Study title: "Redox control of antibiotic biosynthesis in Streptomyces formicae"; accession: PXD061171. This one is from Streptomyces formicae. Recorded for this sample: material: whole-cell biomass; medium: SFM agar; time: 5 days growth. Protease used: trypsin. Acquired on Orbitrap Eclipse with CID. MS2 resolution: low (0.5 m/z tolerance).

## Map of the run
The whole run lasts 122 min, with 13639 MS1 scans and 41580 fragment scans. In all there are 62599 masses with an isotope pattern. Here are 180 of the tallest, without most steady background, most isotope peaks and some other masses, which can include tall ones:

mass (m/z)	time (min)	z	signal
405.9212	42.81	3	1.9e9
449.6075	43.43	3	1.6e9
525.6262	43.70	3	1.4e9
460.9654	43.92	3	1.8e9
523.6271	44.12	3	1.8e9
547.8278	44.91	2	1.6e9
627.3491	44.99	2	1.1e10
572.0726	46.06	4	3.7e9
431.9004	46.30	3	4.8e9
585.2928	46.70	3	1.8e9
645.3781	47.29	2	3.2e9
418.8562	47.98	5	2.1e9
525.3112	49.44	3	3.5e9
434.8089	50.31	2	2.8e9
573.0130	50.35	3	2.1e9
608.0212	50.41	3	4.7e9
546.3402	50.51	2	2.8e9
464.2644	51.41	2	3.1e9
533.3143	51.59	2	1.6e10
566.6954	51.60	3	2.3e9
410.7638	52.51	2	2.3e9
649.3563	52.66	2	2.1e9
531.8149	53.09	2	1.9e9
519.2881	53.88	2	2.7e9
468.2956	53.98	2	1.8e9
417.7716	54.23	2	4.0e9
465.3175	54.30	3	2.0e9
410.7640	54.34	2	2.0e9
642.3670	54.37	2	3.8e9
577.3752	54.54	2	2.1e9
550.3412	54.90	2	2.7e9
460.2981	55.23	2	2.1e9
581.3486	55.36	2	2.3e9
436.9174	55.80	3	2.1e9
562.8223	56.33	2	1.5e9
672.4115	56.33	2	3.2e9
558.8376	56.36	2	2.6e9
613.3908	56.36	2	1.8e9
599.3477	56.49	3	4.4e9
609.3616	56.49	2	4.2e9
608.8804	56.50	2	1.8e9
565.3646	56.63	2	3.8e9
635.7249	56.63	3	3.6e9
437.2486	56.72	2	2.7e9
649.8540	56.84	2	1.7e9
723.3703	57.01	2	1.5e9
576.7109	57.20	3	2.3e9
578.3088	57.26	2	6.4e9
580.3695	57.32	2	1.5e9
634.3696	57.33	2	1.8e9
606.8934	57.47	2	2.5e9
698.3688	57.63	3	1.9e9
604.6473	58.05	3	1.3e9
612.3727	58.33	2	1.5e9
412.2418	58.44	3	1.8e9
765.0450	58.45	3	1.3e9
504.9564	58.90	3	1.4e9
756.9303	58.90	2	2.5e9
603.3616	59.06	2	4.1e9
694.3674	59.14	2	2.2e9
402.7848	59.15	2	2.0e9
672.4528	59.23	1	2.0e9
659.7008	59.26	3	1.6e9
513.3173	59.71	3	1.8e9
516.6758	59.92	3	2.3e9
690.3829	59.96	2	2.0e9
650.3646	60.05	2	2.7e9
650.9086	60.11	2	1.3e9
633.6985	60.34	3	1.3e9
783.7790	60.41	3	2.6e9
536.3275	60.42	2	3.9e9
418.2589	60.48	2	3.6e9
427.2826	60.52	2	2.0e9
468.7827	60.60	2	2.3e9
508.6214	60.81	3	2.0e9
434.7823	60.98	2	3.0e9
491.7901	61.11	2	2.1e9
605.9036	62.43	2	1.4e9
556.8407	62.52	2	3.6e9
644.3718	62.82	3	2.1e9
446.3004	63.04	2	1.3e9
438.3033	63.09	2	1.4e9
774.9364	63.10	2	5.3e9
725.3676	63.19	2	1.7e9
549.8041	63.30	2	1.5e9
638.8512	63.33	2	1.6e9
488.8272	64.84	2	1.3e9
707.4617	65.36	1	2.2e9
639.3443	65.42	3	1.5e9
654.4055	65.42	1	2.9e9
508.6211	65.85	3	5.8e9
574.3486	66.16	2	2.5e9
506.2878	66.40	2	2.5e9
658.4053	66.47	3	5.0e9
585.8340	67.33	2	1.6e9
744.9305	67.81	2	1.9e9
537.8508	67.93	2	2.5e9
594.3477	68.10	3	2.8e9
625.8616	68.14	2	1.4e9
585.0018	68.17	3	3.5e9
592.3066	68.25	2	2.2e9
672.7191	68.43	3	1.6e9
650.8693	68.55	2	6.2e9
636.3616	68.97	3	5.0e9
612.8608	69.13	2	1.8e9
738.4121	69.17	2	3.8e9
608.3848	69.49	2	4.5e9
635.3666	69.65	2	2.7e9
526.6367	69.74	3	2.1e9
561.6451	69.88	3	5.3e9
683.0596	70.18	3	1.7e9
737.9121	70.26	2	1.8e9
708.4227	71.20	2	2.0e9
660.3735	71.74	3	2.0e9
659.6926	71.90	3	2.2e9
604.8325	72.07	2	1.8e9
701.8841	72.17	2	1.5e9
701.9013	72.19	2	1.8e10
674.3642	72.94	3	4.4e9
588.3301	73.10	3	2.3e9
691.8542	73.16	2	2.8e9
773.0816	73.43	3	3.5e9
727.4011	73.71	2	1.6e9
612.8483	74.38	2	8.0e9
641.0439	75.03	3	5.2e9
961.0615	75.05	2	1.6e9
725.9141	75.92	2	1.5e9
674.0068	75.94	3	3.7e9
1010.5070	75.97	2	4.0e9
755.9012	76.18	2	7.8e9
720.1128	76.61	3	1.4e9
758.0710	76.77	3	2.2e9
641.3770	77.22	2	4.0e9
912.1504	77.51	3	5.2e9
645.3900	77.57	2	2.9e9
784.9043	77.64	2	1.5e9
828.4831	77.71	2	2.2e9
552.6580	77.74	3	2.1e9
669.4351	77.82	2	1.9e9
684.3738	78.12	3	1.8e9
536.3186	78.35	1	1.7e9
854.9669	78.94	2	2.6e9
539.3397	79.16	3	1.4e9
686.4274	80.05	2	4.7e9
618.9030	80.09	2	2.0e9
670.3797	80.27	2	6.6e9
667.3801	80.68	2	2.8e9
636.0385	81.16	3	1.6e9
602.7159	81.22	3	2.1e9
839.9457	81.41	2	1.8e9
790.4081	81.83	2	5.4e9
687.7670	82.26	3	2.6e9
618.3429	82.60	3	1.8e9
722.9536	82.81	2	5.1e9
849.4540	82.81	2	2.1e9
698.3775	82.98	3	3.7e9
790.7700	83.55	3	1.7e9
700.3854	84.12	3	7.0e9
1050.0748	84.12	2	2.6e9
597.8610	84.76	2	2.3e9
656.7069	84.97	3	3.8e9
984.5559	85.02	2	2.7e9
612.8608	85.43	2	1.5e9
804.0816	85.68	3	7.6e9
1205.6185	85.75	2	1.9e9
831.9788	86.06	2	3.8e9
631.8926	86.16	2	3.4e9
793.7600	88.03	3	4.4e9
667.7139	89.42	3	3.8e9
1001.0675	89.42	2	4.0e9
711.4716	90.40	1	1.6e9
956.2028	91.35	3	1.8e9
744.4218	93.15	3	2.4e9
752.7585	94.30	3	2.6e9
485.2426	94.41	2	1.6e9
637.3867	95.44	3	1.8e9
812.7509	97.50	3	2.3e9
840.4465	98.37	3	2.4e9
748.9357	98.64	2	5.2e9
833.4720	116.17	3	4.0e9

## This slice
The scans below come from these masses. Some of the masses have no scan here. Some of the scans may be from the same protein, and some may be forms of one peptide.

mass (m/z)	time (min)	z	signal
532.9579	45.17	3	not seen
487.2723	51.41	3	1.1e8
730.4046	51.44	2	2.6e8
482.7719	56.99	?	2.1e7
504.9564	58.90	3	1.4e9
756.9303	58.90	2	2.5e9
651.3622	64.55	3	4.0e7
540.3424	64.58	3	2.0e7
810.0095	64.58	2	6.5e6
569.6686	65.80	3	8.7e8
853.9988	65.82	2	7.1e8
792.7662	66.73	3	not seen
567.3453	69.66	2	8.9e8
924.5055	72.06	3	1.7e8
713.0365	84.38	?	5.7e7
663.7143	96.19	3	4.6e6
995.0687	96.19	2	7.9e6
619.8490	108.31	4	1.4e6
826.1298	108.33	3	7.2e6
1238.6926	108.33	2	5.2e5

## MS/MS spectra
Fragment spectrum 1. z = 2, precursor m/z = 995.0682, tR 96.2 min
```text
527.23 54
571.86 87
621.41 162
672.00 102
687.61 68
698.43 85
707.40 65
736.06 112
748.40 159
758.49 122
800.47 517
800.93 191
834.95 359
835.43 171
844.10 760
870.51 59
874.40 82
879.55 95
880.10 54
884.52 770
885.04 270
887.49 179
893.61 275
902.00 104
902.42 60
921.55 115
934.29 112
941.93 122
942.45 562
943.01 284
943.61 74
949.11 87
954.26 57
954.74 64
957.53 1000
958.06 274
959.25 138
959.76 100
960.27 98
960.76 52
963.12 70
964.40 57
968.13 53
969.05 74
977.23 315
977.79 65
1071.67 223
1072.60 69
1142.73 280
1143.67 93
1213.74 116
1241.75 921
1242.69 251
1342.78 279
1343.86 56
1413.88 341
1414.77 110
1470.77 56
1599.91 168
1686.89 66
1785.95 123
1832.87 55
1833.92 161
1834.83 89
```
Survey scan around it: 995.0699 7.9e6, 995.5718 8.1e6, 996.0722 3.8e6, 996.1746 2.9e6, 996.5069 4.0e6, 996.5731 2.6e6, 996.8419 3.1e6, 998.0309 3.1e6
Fragment assignments:
b(8)++: 571.86
b(9)++: 621.41
b(10)++: 672.00
b(3): 687.61
b(11)++: 707.40
b(12)++: 736.06
y(8): 748.40
b(4): 758.49
b(13)++: 800.47
b(14)++: 844.10
b(5)-NH3: 870.51
b(15)-H2O++: 884.52
b(5): 887.49
b(15)++: 893.61
b(16)++: 957.53
b(7): 1071.67
b(7) isotope: 1072.60
b(8): 1142.73
b(8) isotope: 1143.67
a(9): 1213.74
b(9): 1241.75
b(9) isotope: 1242.69
b(10): 1342.78
b(10) isotope: 1343.86
b(11): 1413.88
b(11) isotope: 1414.77
b(12): 1470.77
b(13): 1599.91
b(14): 1686.89
b(15): 1785.95
Proposed sequence: [TMTpro]-RLLAELAAVTAGESVQG - confident, 99%

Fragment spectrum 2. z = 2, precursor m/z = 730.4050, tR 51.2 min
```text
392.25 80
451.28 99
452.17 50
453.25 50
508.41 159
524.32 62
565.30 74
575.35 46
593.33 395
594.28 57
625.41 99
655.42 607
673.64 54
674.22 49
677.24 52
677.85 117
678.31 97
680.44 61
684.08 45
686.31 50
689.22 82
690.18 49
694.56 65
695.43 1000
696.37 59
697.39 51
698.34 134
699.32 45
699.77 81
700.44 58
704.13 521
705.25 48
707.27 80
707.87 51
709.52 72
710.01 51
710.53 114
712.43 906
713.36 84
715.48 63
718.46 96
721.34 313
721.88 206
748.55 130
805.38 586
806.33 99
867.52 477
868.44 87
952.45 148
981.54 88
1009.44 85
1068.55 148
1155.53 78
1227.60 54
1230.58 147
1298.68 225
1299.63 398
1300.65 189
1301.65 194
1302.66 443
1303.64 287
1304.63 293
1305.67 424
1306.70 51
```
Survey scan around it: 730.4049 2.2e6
Fragment assignments:
b(1): 392.25
y(1) or a(2): 451.28
y(2): 508.41
a(3): 565.30
b(3)-H2O: 575.35
b(3): 593.33
b(3) isotope: 594.28
y(3): 655.42
precursor-H2O++: 721.34
b(5): 805.38
b(5) isotope: 806.33
y(5): 867.52
y(5) isotope: 868.44
b(6): 952.45
y(6): 981.54
b(7): 1009.44
y(7): 1068.55
Proposed sequence: [TMTpro]-SSNPDFGK[TMTpro] - confident, 99%

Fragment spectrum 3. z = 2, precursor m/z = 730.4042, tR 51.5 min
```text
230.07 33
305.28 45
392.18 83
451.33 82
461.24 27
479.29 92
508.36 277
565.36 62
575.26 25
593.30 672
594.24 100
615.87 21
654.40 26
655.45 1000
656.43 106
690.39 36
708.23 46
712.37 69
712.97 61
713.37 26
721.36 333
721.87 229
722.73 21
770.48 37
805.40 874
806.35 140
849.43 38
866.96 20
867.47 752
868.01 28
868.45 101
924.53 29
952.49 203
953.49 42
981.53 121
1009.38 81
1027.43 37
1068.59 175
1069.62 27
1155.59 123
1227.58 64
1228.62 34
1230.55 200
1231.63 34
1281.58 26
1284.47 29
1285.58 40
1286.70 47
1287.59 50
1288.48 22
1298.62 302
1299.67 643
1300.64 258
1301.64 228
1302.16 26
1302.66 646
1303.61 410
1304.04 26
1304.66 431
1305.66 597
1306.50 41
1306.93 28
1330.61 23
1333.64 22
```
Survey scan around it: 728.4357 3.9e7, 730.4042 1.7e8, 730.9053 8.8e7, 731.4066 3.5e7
The same precursor as scan 2 and at about the same time. The peaks in common include that scan's b(5), b(6), b(7), y(2), y(3), y(5), y(6) and y(7).
Fragment assignments:
b(1): 392.18
y(1) or a(2): 451.33
b(2)-H2O: 461.24
b(2): 479.29
y(2): 508.36
a(3): 565.36
b(3)-H2O: 575.26
b(3): 593.30
b(3) isotope: 594.24
y(3): 655.45
y(3) isotope: 656.43
b(4): 690.39
precursor-H2O++: 721.36
y(4): 770.48
b(5): 805.40
b(5) isotope: 806.35
y(5)-H2O: 849.43
y(5): 867.47
a(6): 924.53
b(6): 952.49
b(6) isotope: 953.49
y(6): 981.53
b(7): 1009.38
y(7): 1068.59
y(7) isotope: 1069.62
Proposed sequence: [TMTpro]-SSNPDFGK[TMTpro] - confident, 99%

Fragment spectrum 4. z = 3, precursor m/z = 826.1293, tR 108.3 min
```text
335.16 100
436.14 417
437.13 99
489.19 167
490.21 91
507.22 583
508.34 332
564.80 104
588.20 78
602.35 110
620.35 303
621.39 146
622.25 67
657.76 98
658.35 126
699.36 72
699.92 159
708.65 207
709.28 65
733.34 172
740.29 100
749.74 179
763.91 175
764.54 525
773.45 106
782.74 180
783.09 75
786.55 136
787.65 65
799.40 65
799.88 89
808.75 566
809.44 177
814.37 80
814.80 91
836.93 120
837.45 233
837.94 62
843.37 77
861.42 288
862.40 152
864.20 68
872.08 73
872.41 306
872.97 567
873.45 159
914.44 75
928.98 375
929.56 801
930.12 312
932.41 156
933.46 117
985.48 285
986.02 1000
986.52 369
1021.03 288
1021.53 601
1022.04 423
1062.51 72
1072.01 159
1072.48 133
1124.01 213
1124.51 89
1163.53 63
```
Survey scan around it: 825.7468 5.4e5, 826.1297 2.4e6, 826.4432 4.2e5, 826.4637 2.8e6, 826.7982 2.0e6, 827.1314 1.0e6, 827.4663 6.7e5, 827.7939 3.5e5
Fragment assignments:
y(2): 335.16
y(3): 436.14
y(3) isotope: 437.13
b(2) or y(4)-H2O: 489.19
y(4): 507.22
b(3): 588.20
y(5)-H2O: 602.35
y(5): 620.35
y(5) isotope: 621.39
b(11)++: 658.35
b(12)-H2O++: 699.36
b(12)++: 708.65
y(6): 733.34
b(13)-H2O++: 763.91
b(5): 786.55
b(5) isotope: 787.65
b(14)-H2O++: 799.40
b(14)++: 808.75
b(15)++ or y(17)-H2O++: 836.93
y(8)-H2O: 843.37
y(8): 861.42
y(8) isotope: 862.40
b(16)++: 872.97
y(9)-H2O: 914.44
b(17)++: 928.98
y(9): 932.41
y(9) isotope: 933.46
b(18)++: 986.02
b(19)++: 1021.53
b(20)-H2O++: 1062.51
b(20)++: 1072.01
Proposed sequence: [TMTpro]-ALVVVTAGLDATEAGALLATC[Carbamidomethyl]R - probable, 90%

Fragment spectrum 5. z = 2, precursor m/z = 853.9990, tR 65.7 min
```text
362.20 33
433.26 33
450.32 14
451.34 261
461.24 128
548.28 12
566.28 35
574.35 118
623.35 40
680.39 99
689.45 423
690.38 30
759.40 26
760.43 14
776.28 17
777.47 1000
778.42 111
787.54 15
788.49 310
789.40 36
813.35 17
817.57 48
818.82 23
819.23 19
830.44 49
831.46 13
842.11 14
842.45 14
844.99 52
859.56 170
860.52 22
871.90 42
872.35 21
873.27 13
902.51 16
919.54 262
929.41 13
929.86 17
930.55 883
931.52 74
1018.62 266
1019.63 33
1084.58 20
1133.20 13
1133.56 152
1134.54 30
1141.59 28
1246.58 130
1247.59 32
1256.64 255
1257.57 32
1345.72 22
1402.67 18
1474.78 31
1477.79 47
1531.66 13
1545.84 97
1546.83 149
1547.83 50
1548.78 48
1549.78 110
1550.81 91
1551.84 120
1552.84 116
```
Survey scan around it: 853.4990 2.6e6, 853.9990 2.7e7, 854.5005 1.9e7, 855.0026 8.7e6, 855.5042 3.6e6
Fragment assignments:
b(1): 362.20
y(1): 451.34
b(2): 461.24
y(2): 566.28
b(3): 574.35
y(3): 623.35
y(4): 680.39
b(4): 689.45
b(4) isotope: 690.38
y(5)-H2O: 759.40
y(5): 777.47
y(5) isotope: 778.42
b(5): 788.49
b(5) isotope: 789.40
y(6)-H2O: 830.44
precursor-H2O++: 844.99
b(6): 859.56
b(6) isotope: 860.52
y(7): 919.54
b(7): 930.55
b(7) isotope: 931.52
y(8): 1018.62
y(8) isotope: 1019.63
y(9): 1133.56
y(9) isotope: 1134.54
b(10): 1141.59
y(10): 1246.58
y(10) isotope: 1247.59
b(11): 1256.64
b(11) isotope: 1257.57
y(11): 1345.72
Proposed sequence: [TMTpro]-GVIDVAAPGGDK[TMTpro] - confident, 99%

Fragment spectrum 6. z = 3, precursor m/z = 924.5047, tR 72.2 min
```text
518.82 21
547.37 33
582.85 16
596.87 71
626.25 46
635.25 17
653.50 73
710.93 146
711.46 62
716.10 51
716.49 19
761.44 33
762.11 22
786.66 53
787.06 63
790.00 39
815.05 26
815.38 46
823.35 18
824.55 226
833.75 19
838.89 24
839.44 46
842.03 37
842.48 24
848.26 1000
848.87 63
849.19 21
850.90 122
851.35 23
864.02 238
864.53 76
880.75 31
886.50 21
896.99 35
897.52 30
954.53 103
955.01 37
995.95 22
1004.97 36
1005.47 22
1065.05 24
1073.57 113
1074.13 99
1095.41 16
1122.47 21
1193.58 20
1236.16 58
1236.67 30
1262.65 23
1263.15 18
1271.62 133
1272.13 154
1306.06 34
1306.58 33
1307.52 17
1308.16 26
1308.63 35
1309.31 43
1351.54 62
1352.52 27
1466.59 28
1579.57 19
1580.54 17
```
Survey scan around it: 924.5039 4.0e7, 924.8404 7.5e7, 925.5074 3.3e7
Fragment assignments:
b(4)++: 518.82
y(6): 626.25
b(7)++: 653.50
b(8)++: 710.93
b(9)++: 761.44
b(10)++: 790.00
b(18)+++: 824.55
b(11)++: 839.44
b(19)+++: 848.26
y(8): 864.02
b(12)++: 896.99
b(13)++: 954.53
b(14)++: 1004.97
b(15)++: 1073.57
y(11): 1193.58
b(18)++: 1236.16
b(19)++: 1272.13
y(13): 1351.54
y(13) isotope: 1352.52
y(14): 1466.59
Proposed sequence: [TMTpro]-K[TMTpro]VTVGVIDTGVDDTHPDLAPN - confident, 99%

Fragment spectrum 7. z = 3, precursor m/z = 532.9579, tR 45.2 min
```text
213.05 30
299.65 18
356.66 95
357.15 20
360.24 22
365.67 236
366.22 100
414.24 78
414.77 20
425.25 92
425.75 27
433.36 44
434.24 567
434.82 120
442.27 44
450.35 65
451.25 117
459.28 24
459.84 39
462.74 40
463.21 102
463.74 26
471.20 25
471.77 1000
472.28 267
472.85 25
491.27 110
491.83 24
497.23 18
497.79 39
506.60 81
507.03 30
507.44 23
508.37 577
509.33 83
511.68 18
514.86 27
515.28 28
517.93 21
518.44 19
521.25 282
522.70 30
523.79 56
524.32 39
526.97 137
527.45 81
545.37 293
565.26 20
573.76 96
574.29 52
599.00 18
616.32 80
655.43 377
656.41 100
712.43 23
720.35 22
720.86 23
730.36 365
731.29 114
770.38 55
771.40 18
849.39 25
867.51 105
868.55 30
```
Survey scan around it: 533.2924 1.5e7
Compared with scan 2, the neutral mass is about 137.06 Da heavier. Shared peaks include that scan's y(2), y(3) and y(5). Shifted by that mass: that scan's b(3) to 730.36 (b(4) here).
Fragment assignments:
b(4)-H2O++: 356.66
b(4)++: 365.67
y(5)-H2O++: 425.25
y(1)-H2O: 433.36
y(5)++: 434.24
b(1): 442.27
y(1): 451.25
b(6)-NH3++ or b(6)-H2O++: 463.21
b(6)++: 471.77
y(6)++ or y(2)-NH3: 491.27
y(2): 508.37
y(2) isotope: 509.33
precursor-H2O+++: 526.97
b(7)++: 545.37
b(8)++: 573.76
b(3): 616.32
y(3): 655.43
y(3) isotope: 656.41
b(4): 730.36
b(4) isotope: 731.29
y(4): 770.38
y(4) isotope: 771.40
y(5): 867.51
y(5) isotope: 868.55
Proposed sequence: [TMTpro]-HSSNPDFGK[TMTpro] - confident, 99%

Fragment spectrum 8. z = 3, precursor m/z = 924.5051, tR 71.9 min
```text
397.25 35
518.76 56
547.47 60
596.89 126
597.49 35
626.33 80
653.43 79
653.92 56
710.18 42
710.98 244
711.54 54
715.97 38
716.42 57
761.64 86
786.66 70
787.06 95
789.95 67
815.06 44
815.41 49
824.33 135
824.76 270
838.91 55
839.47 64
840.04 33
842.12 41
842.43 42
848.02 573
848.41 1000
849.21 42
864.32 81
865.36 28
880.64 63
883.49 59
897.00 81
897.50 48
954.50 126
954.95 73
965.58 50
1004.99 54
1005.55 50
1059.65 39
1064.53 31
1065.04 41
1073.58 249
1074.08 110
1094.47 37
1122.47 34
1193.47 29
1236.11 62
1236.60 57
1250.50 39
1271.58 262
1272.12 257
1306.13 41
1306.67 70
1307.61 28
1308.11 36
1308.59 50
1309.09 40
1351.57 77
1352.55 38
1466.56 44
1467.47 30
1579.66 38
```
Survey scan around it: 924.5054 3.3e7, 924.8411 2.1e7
Same precursor as scan 6 and at about the same time. The peaks in common include that scan's b(18)++, b(18)+++, b(19)+++, y(6), y(8), y(11), y(13) and y(14).
Fragment assignments:
y(4)-NH3: 397.25
b(6)++: 596.89
y(6): 626.33
b(7)++: 653.43
b(8)++: 710.98
b(9)++: 761.64
b(17)+++: 787.06
b(10)++: 789.95
b(18)+++: 824.76
b(11)++: 839.47
b(19)+++: 848.41
y(8): 864.32
y(8) isotope: 865.36
b(12)++: 897.00
b(13)++: 954.50
b(14)++: 1004.99
b(15)++: 1073.58
y(10): 1094.47
y(11): 1193.47
b(18)++: 1236.11
y(12): 1250.50
b(19)++: 1271.58
y(13): 1351.57
y(13) isotope: 1352.55
y(14): 1466.56
y(14) isotope: 1467.47
y(15): 1579.66
Proposed sequence: [TMTpro]-K[TMTpro]VTVGVIDTGVDDTHPDLAPN - confident, 99%

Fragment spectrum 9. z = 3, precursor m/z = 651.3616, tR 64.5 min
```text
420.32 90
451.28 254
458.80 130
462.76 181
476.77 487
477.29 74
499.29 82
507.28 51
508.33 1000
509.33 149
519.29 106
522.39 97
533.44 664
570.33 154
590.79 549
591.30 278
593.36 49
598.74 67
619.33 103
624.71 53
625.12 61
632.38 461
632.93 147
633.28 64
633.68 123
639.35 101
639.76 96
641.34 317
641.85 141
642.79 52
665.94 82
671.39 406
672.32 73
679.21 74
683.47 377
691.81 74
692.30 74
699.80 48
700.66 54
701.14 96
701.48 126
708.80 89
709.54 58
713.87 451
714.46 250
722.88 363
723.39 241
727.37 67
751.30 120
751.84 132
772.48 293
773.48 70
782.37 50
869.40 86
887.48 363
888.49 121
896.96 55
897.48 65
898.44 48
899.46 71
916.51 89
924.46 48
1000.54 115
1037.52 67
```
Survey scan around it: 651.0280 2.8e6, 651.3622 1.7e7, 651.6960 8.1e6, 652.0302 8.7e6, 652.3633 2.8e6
Fragment assignments:
b(6)++: 420.32
y(1): 451.28
b(7)++: 476.77
b(2): 499.29
y(2): 508.33
y(2) isotope: 509.33
b(8)++: 533.44
b(3): 570.33
b(9)++: 590.79
b(10)-H2O++: 632.38
a(4): 639.35
b(10)++: 641.34
y(3): 671.39
y(3) isotope: 672.32
y(10)++: 691.81
b(11)-H2O++: 713.87
b(11)++: 722.88
y(11)++: 727.37
b(12)++: 751.84
y(4): 772.48
y(4) isotope: 773.48
b(5): 782.37
y(5): 887.48
y(5) isotope: 888.49
y(6): 1000.54
Proposed sequence: [TMTpro]-GHAPDGLLDTYGK[TMTpro] - confident, 99%

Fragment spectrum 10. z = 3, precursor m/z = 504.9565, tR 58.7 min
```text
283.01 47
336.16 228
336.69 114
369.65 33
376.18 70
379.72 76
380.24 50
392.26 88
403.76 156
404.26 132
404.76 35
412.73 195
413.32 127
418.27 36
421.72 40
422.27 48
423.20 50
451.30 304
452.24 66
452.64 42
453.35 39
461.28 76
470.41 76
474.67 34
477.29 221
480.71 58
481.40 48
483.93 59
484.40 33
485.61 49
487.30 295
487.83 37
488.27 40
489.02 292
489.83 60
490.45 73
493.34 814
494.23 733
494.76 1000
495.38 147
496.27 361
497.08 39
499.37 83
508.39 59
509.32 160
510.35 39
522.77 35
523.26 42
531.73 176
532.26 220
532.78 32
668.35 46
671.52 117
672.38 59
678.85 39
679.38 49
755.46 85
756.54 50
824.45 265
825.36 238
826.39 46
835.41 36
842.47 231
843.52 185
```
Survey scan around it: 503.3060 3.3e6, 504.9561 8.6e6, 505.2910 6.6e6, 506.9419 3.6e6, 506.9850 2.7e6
Fragment assignments:
y(3)++: 336.16
y(4)++: 379.72
b(1): 392.26
b(5)-H2O++: 412.73
b(5)++: 421.72
y(5)++: 423.20
y(1): 451.30
y(1) isotope: 452.24
a(2): 477.29
b(2)-H2O: 487.30
y(2): 508.39
b(7)++: 532.26
b(3): 668.35
y(3): 671.52
y(3) isotope: 672.38
b(4): 755.46
b(4) isotope: 756.54
b(5)-H2O: 824.45
b(5): 842.47
Proposed sequence: [TMTpro]-SIYSSYGK[TMTpro] - confident, 99%

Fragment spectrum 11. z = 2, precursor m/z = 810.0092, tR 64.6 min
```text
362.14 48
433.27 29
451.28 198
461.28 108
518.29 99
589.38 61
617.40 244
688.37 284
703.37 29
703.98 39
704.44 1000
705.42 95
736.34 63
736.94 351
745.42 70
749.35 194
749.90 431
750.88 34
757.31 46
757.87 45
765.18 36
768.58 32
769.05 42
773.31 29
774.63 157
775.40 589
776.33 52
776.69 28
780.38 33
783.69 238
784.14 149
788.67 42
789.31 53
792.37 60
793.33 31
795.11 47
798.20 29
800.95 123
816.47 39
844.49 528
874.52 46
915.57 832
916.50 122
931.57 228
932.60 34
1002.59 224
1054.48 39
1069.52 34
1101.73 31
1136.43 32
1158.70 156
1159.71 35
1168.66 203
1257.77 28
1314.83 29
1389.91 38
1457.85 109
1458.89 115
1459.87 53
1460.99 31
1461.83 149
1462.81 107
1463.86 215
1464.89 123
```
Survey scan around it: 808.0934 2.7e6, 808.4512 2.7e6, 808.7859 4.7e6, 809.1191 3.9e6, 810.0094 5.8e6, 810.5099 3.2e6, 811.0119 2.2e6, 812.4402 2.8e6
Fragment assignments:
b(1): 362.14
y(1): 451.28
b(2): 461.28
b(3): 518.29
b(4): 617.40
b(5): 688.37
y(4): 704.44
y(4) isotope: 705.42
b(6): 745.42
y(5): 775.40
y(5) isotope: 776.33
precursor-H2O++: 800.95
a(7): 816.47
b(7): 844.49
y(6): 874.52
b(8): 915.57
b(8) isotope: 916.50
y(7): 931.57
y(7) isotope: 932.60
y(8): 1002.59
b(10): 1069.52
y(9): 1101.73
y(10): 1158.70
y(10) isotope: 1159.71
b(11): 1168.66
y(11): 1257.77
Proposed sequence: [TMTpro]-GVGVAGVAPGVK[TMTpro] - confident, 99%

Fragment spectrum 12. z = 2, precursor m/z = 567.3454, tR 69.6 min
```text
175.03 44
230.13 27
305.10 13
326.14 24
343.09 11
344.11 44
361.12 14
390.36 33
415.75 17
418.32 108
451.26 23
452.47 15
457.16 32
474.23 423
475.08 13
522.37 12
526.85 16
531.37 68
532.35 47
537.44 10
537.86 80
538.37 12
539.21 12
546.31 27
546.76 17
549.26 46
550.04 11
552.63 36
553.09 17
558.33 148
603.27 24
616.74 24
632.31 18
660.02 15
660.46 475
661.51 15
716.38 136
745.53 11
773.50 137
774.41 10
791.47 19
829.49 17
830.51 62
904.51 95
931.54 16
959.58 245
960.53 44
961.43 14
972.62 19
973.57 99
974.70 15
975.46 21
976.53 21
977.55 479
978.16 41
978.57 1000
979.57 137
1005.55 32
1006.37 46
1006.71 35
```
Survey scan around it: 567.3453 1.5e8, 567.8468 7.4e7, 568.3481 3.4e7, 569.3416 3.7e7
Fragment assignments:
y(1): 175.03
y(3)-NH3: 344.11
a(1): 390.36
b(1): 418.32
y(4)-NH3: 457.16
y(4): 474.23
y(4) isotope: 475.08
b(2): 531.37
precursor-H2O++: 558.33
y(5): 603.27
b(3): 660.46
b(3) isotope: 661.51
y(6): 716.38
b(4): 773.50
b(4) isotope: 774.41
b(5): 830.51
b(6): 959.58
b(6) isotope: 960.53
Proposed sequence: [TMTpro]-LIEIGER - unlikely, 30%; or [TMTpro]-LLEIGER - unlikely, 30%; or [TMTpro]-LLELGER - unlikely, 30%

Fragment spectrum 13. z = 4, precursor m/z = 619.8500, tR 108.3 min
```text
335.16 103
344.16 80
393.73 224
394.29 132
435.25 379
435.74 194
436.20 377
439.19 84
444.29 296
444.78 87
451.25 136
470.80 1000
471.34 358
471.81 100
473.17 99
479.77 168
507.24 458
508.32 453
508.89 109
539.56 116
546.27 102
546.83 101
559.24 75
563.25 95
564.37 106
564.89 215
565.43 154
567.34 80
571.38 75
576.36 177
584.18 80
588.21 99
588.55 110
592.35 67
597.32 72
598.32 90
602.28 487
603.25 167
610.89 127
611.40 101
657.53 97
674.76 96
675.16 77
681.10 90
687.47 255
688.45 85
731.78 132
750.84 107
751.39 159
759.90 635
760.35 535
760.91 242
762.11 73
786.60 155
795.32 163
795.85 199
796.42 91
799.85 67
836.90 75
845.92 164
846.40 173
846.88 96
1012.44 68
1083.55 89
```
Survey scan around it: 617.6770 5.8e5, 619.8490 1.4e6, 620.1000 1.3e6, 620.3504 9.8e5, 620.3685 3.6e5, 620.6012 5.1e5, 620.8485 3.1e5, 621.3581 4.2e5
Same neutral mass as scan 4, at another charge and at about the same time. The peaks in common include that scan's b(3), y(2), y(3) and y(4).
Fragment assignments:
y(2): 335.16
y(3): 436.20
b(2)-H2O: 471.34
y(4): 507.24
b(3)-NH3: 571.38
b(3): 588.55
y(5)-H2O: 602.28
y(13)++: 674.76
b(4): 687.47
b(4) isotope: 688.45
y(15)++: 759.90
b(5) or y(16)-H2O++: 786.60
y(16)++: 795.32
y(17)++: 846.40
Proposed sequence: [TMTpro]-ALVVVTAGLDATEAGALLATC[Carbamidomethyl]R - probable, 90%

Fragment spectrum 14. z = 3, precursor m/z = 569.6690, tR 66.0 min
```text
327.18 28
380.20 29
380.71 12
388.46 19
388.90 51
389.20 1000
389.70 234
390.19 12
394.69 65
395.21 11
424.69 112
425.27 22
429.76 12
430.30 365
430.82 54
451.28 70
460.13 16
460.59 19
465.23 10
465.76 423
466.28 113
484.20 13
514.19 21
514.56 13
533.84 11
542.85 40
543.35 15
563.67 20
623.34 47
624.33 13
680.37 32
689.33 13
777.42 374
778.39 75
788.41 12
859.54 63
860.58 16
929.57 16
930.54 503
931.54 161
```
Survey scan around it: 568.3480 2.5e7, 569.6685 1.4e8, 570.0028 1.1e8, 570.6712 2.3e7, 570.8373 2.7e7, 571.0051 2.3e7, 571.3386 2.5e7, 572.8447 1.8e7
The same neutral mass as scan 5, in a different charge state and at about the same time. The peaks in common include scan 5's b(6), b(7), y(1), y(3), y(4) and y(5).
Fragment assignments:
y(5)++: 389.20
b(5)++: 394.69
y(6)++: 424.69
b(6)++: 430.30
y(1): 451.28
b(7)++: 465.76
b(8)++: 514.19
b(9)++: 542.85
y(3): 623.34
y(3) isotope: 624.33
y(4): 680.37
y(5): 777.42
y(5) isotope: 778.39
b(6): 859.54
b(6) isotope: 860.58
b(7): 930.54
b(7) isotope: 931.54
Proposed sequence: [TMTpro]-GVIDVAAPGGDK[TMTpro] - confident, 99%

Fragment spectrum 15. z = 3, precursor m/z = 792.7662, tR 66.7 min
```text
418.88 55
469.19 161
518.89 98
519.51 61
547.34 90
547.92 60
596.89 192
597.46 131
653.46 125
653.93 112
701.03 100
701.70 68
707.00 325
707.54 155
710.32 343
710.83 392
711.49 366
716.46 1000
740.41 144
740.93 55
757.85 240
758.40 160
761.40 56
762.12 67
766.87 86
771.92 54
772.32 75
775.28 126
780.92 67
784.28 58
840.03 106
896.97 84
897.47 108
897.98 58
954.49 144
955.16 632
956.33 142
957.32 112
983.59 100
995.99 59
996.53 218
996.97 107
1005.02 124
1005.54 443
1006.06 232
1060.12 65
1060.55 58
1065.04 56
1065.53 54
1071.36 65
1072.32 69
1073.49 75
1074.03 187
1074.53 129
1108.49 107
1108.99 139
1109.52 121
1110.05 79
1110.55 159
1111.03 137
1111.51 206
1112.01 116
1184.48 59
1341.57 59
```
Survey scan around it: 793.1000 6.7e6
Against scan 6, this peptide measures about 395.22 Da lighter. Shared peaks include scan 6's b(4)++, b(7)++, b(8)++, b(9)++, b(12)++, b(13)++ and b(15)++. Moved by the same mass, divided by the ion's charge: that scan's b(19)+++ to 716.46 (b(15)+++ here), y(8) to 469.19 (y(4) here), y(14) to 1071.36 (y(10) here).
Fragment assignments:
b(2)++: 418.88
y(4): 469.19
b(4)++: 518.89
b(5)++: 547.34
b(6)++: 596.89
b(7)++: 653.46
b(8)++: 710.83
b(15)+++: 716.46
b(9)++: 761.40
b(12)++: 897.47
b(13)++: 954.49
b(14)++: 1005.54
y(10): 1071.36
b(15)++: 1074.03
y(11): 1184.48
Proposed sequence: [TMTpro]-K[TMTpro]VTVGVIDTGVDDTHPD - confident, 99%

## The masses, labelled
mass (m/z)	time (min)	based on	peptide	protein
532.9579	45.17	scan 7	[TMTpro]-HSSNPDFGK[TMTpro]	Secreted subtilisin-like protease (A0A291Q4X0)
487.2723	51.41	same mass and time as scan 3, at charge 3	[TMTpro]-SSNPDFGK[TMTpro]	Secreted subtilisin-like protease (A0A291Q4X0)
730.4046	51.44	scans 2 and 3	[TMTpro]-SSNPDFGK[TMTpro]	Secreted subtilisin-like protease (A0A291Q4X0)
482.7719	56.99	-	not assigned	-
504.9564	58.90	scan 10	[TMTpro]-SIYSSYGK[TMTpro]	Secreted subtilisin-like protease (A0A291Q4X0)
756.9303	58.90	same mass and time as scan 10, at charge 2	[TMTpro]-SIYSSYGK[TMTpro]	Secreted subtilisin-like protease (A0A291Q4X0)
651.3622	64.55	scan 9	[TMTpro]-GHAPDGLLDTYGK[TMTpro]	Salicylate hydroxylase (A0A291QLF0)
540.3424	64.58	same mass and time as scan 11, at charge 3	[TMTpro]-GVGVAGVAPGVK[TMTpro]	Secreted subtilisin-like protease (A0A291Q4X0)
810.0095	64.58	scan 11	[TMTpro]-GVGVAGVAPGVK[TMTpro]	Secreted subtilisin-like protease (A0A291Q4X0)
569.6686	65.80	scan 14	[TMTpro]-GVIDVAAPGGDK[TMTpro]	Secreted subtilisin-like protease (A0A291Q4X0)
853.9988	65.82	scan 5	[TMTpro]-GVIDVAAPGGDK[TMTpro]	Secreted subtilisin-like protease (A0A291Q4X0)
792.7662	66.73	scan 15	[TMTpro]-K[TMTpro]VTVGVIDTGVDDTHPD	Secreted subtilisin-like protease (A0A291Q4X0)
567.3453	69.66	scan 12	[TMTpro]-LIEIGER (I or L uncertain)	Forsythia cell detaching factor protein (A0A291QJY9)
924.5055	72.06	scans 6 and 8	[TMTpro]-K[TMTpro]VTVGVIDTGVDDTHPDLAPN	Secreted subtilisin-like protease (A0A291Q4X0)
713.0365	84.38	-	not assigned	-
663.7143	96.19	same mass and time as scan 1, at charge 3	[TMTpro]-RLLAELAAVTAGESVQG	Forsythia cell detaching factor protein (A0A291QJY9)
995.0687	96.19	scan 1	[TMTpro]-RLLAELAAVTAGESVQG	Forsythia cell detaching factor protein (A0A291QJY9)
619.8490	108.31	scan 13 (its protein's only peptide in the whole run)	[TMTpro]-ALVVVTAGLDATEAGALLATC[Carbamidomethyl]R	Protein acetyltransferase (A0A291QLA6) (rests on one peptide)
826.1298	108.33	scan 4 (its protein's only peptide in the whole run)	[TMTpro]-ALVVVTAGLDATEAGALLATC[Carbamidomethyl]R	Protein acetyltransferase (A0A291QLA6) (rests on one peptide)
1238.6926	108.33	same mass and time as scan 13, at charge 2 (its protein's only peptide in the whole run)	[TMTpro]-ALVVVTAGLDATEAGALLATC[Carbamidomethyl]R	Protein acetyltransferase (A0A291QLA6) (rests on one peptide)

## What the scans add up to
- Scans 1 and 12: 2 peptides of Forsythia cell detaching factor protein (KY5_6874c, A0A291QJY9). These scans cover residues 471-487 and 521-527 of its 543 residues.
- Scans 2, 3, 5, 6, 7, 8, 10, 11, 14 and 15: 7 peptides of Secreted subtilisin-like protease (KY5_1731, A0A291Q4X0). These scans cover residues 93-101, 177-197, 241-252 and 386-405 of its 513 residues.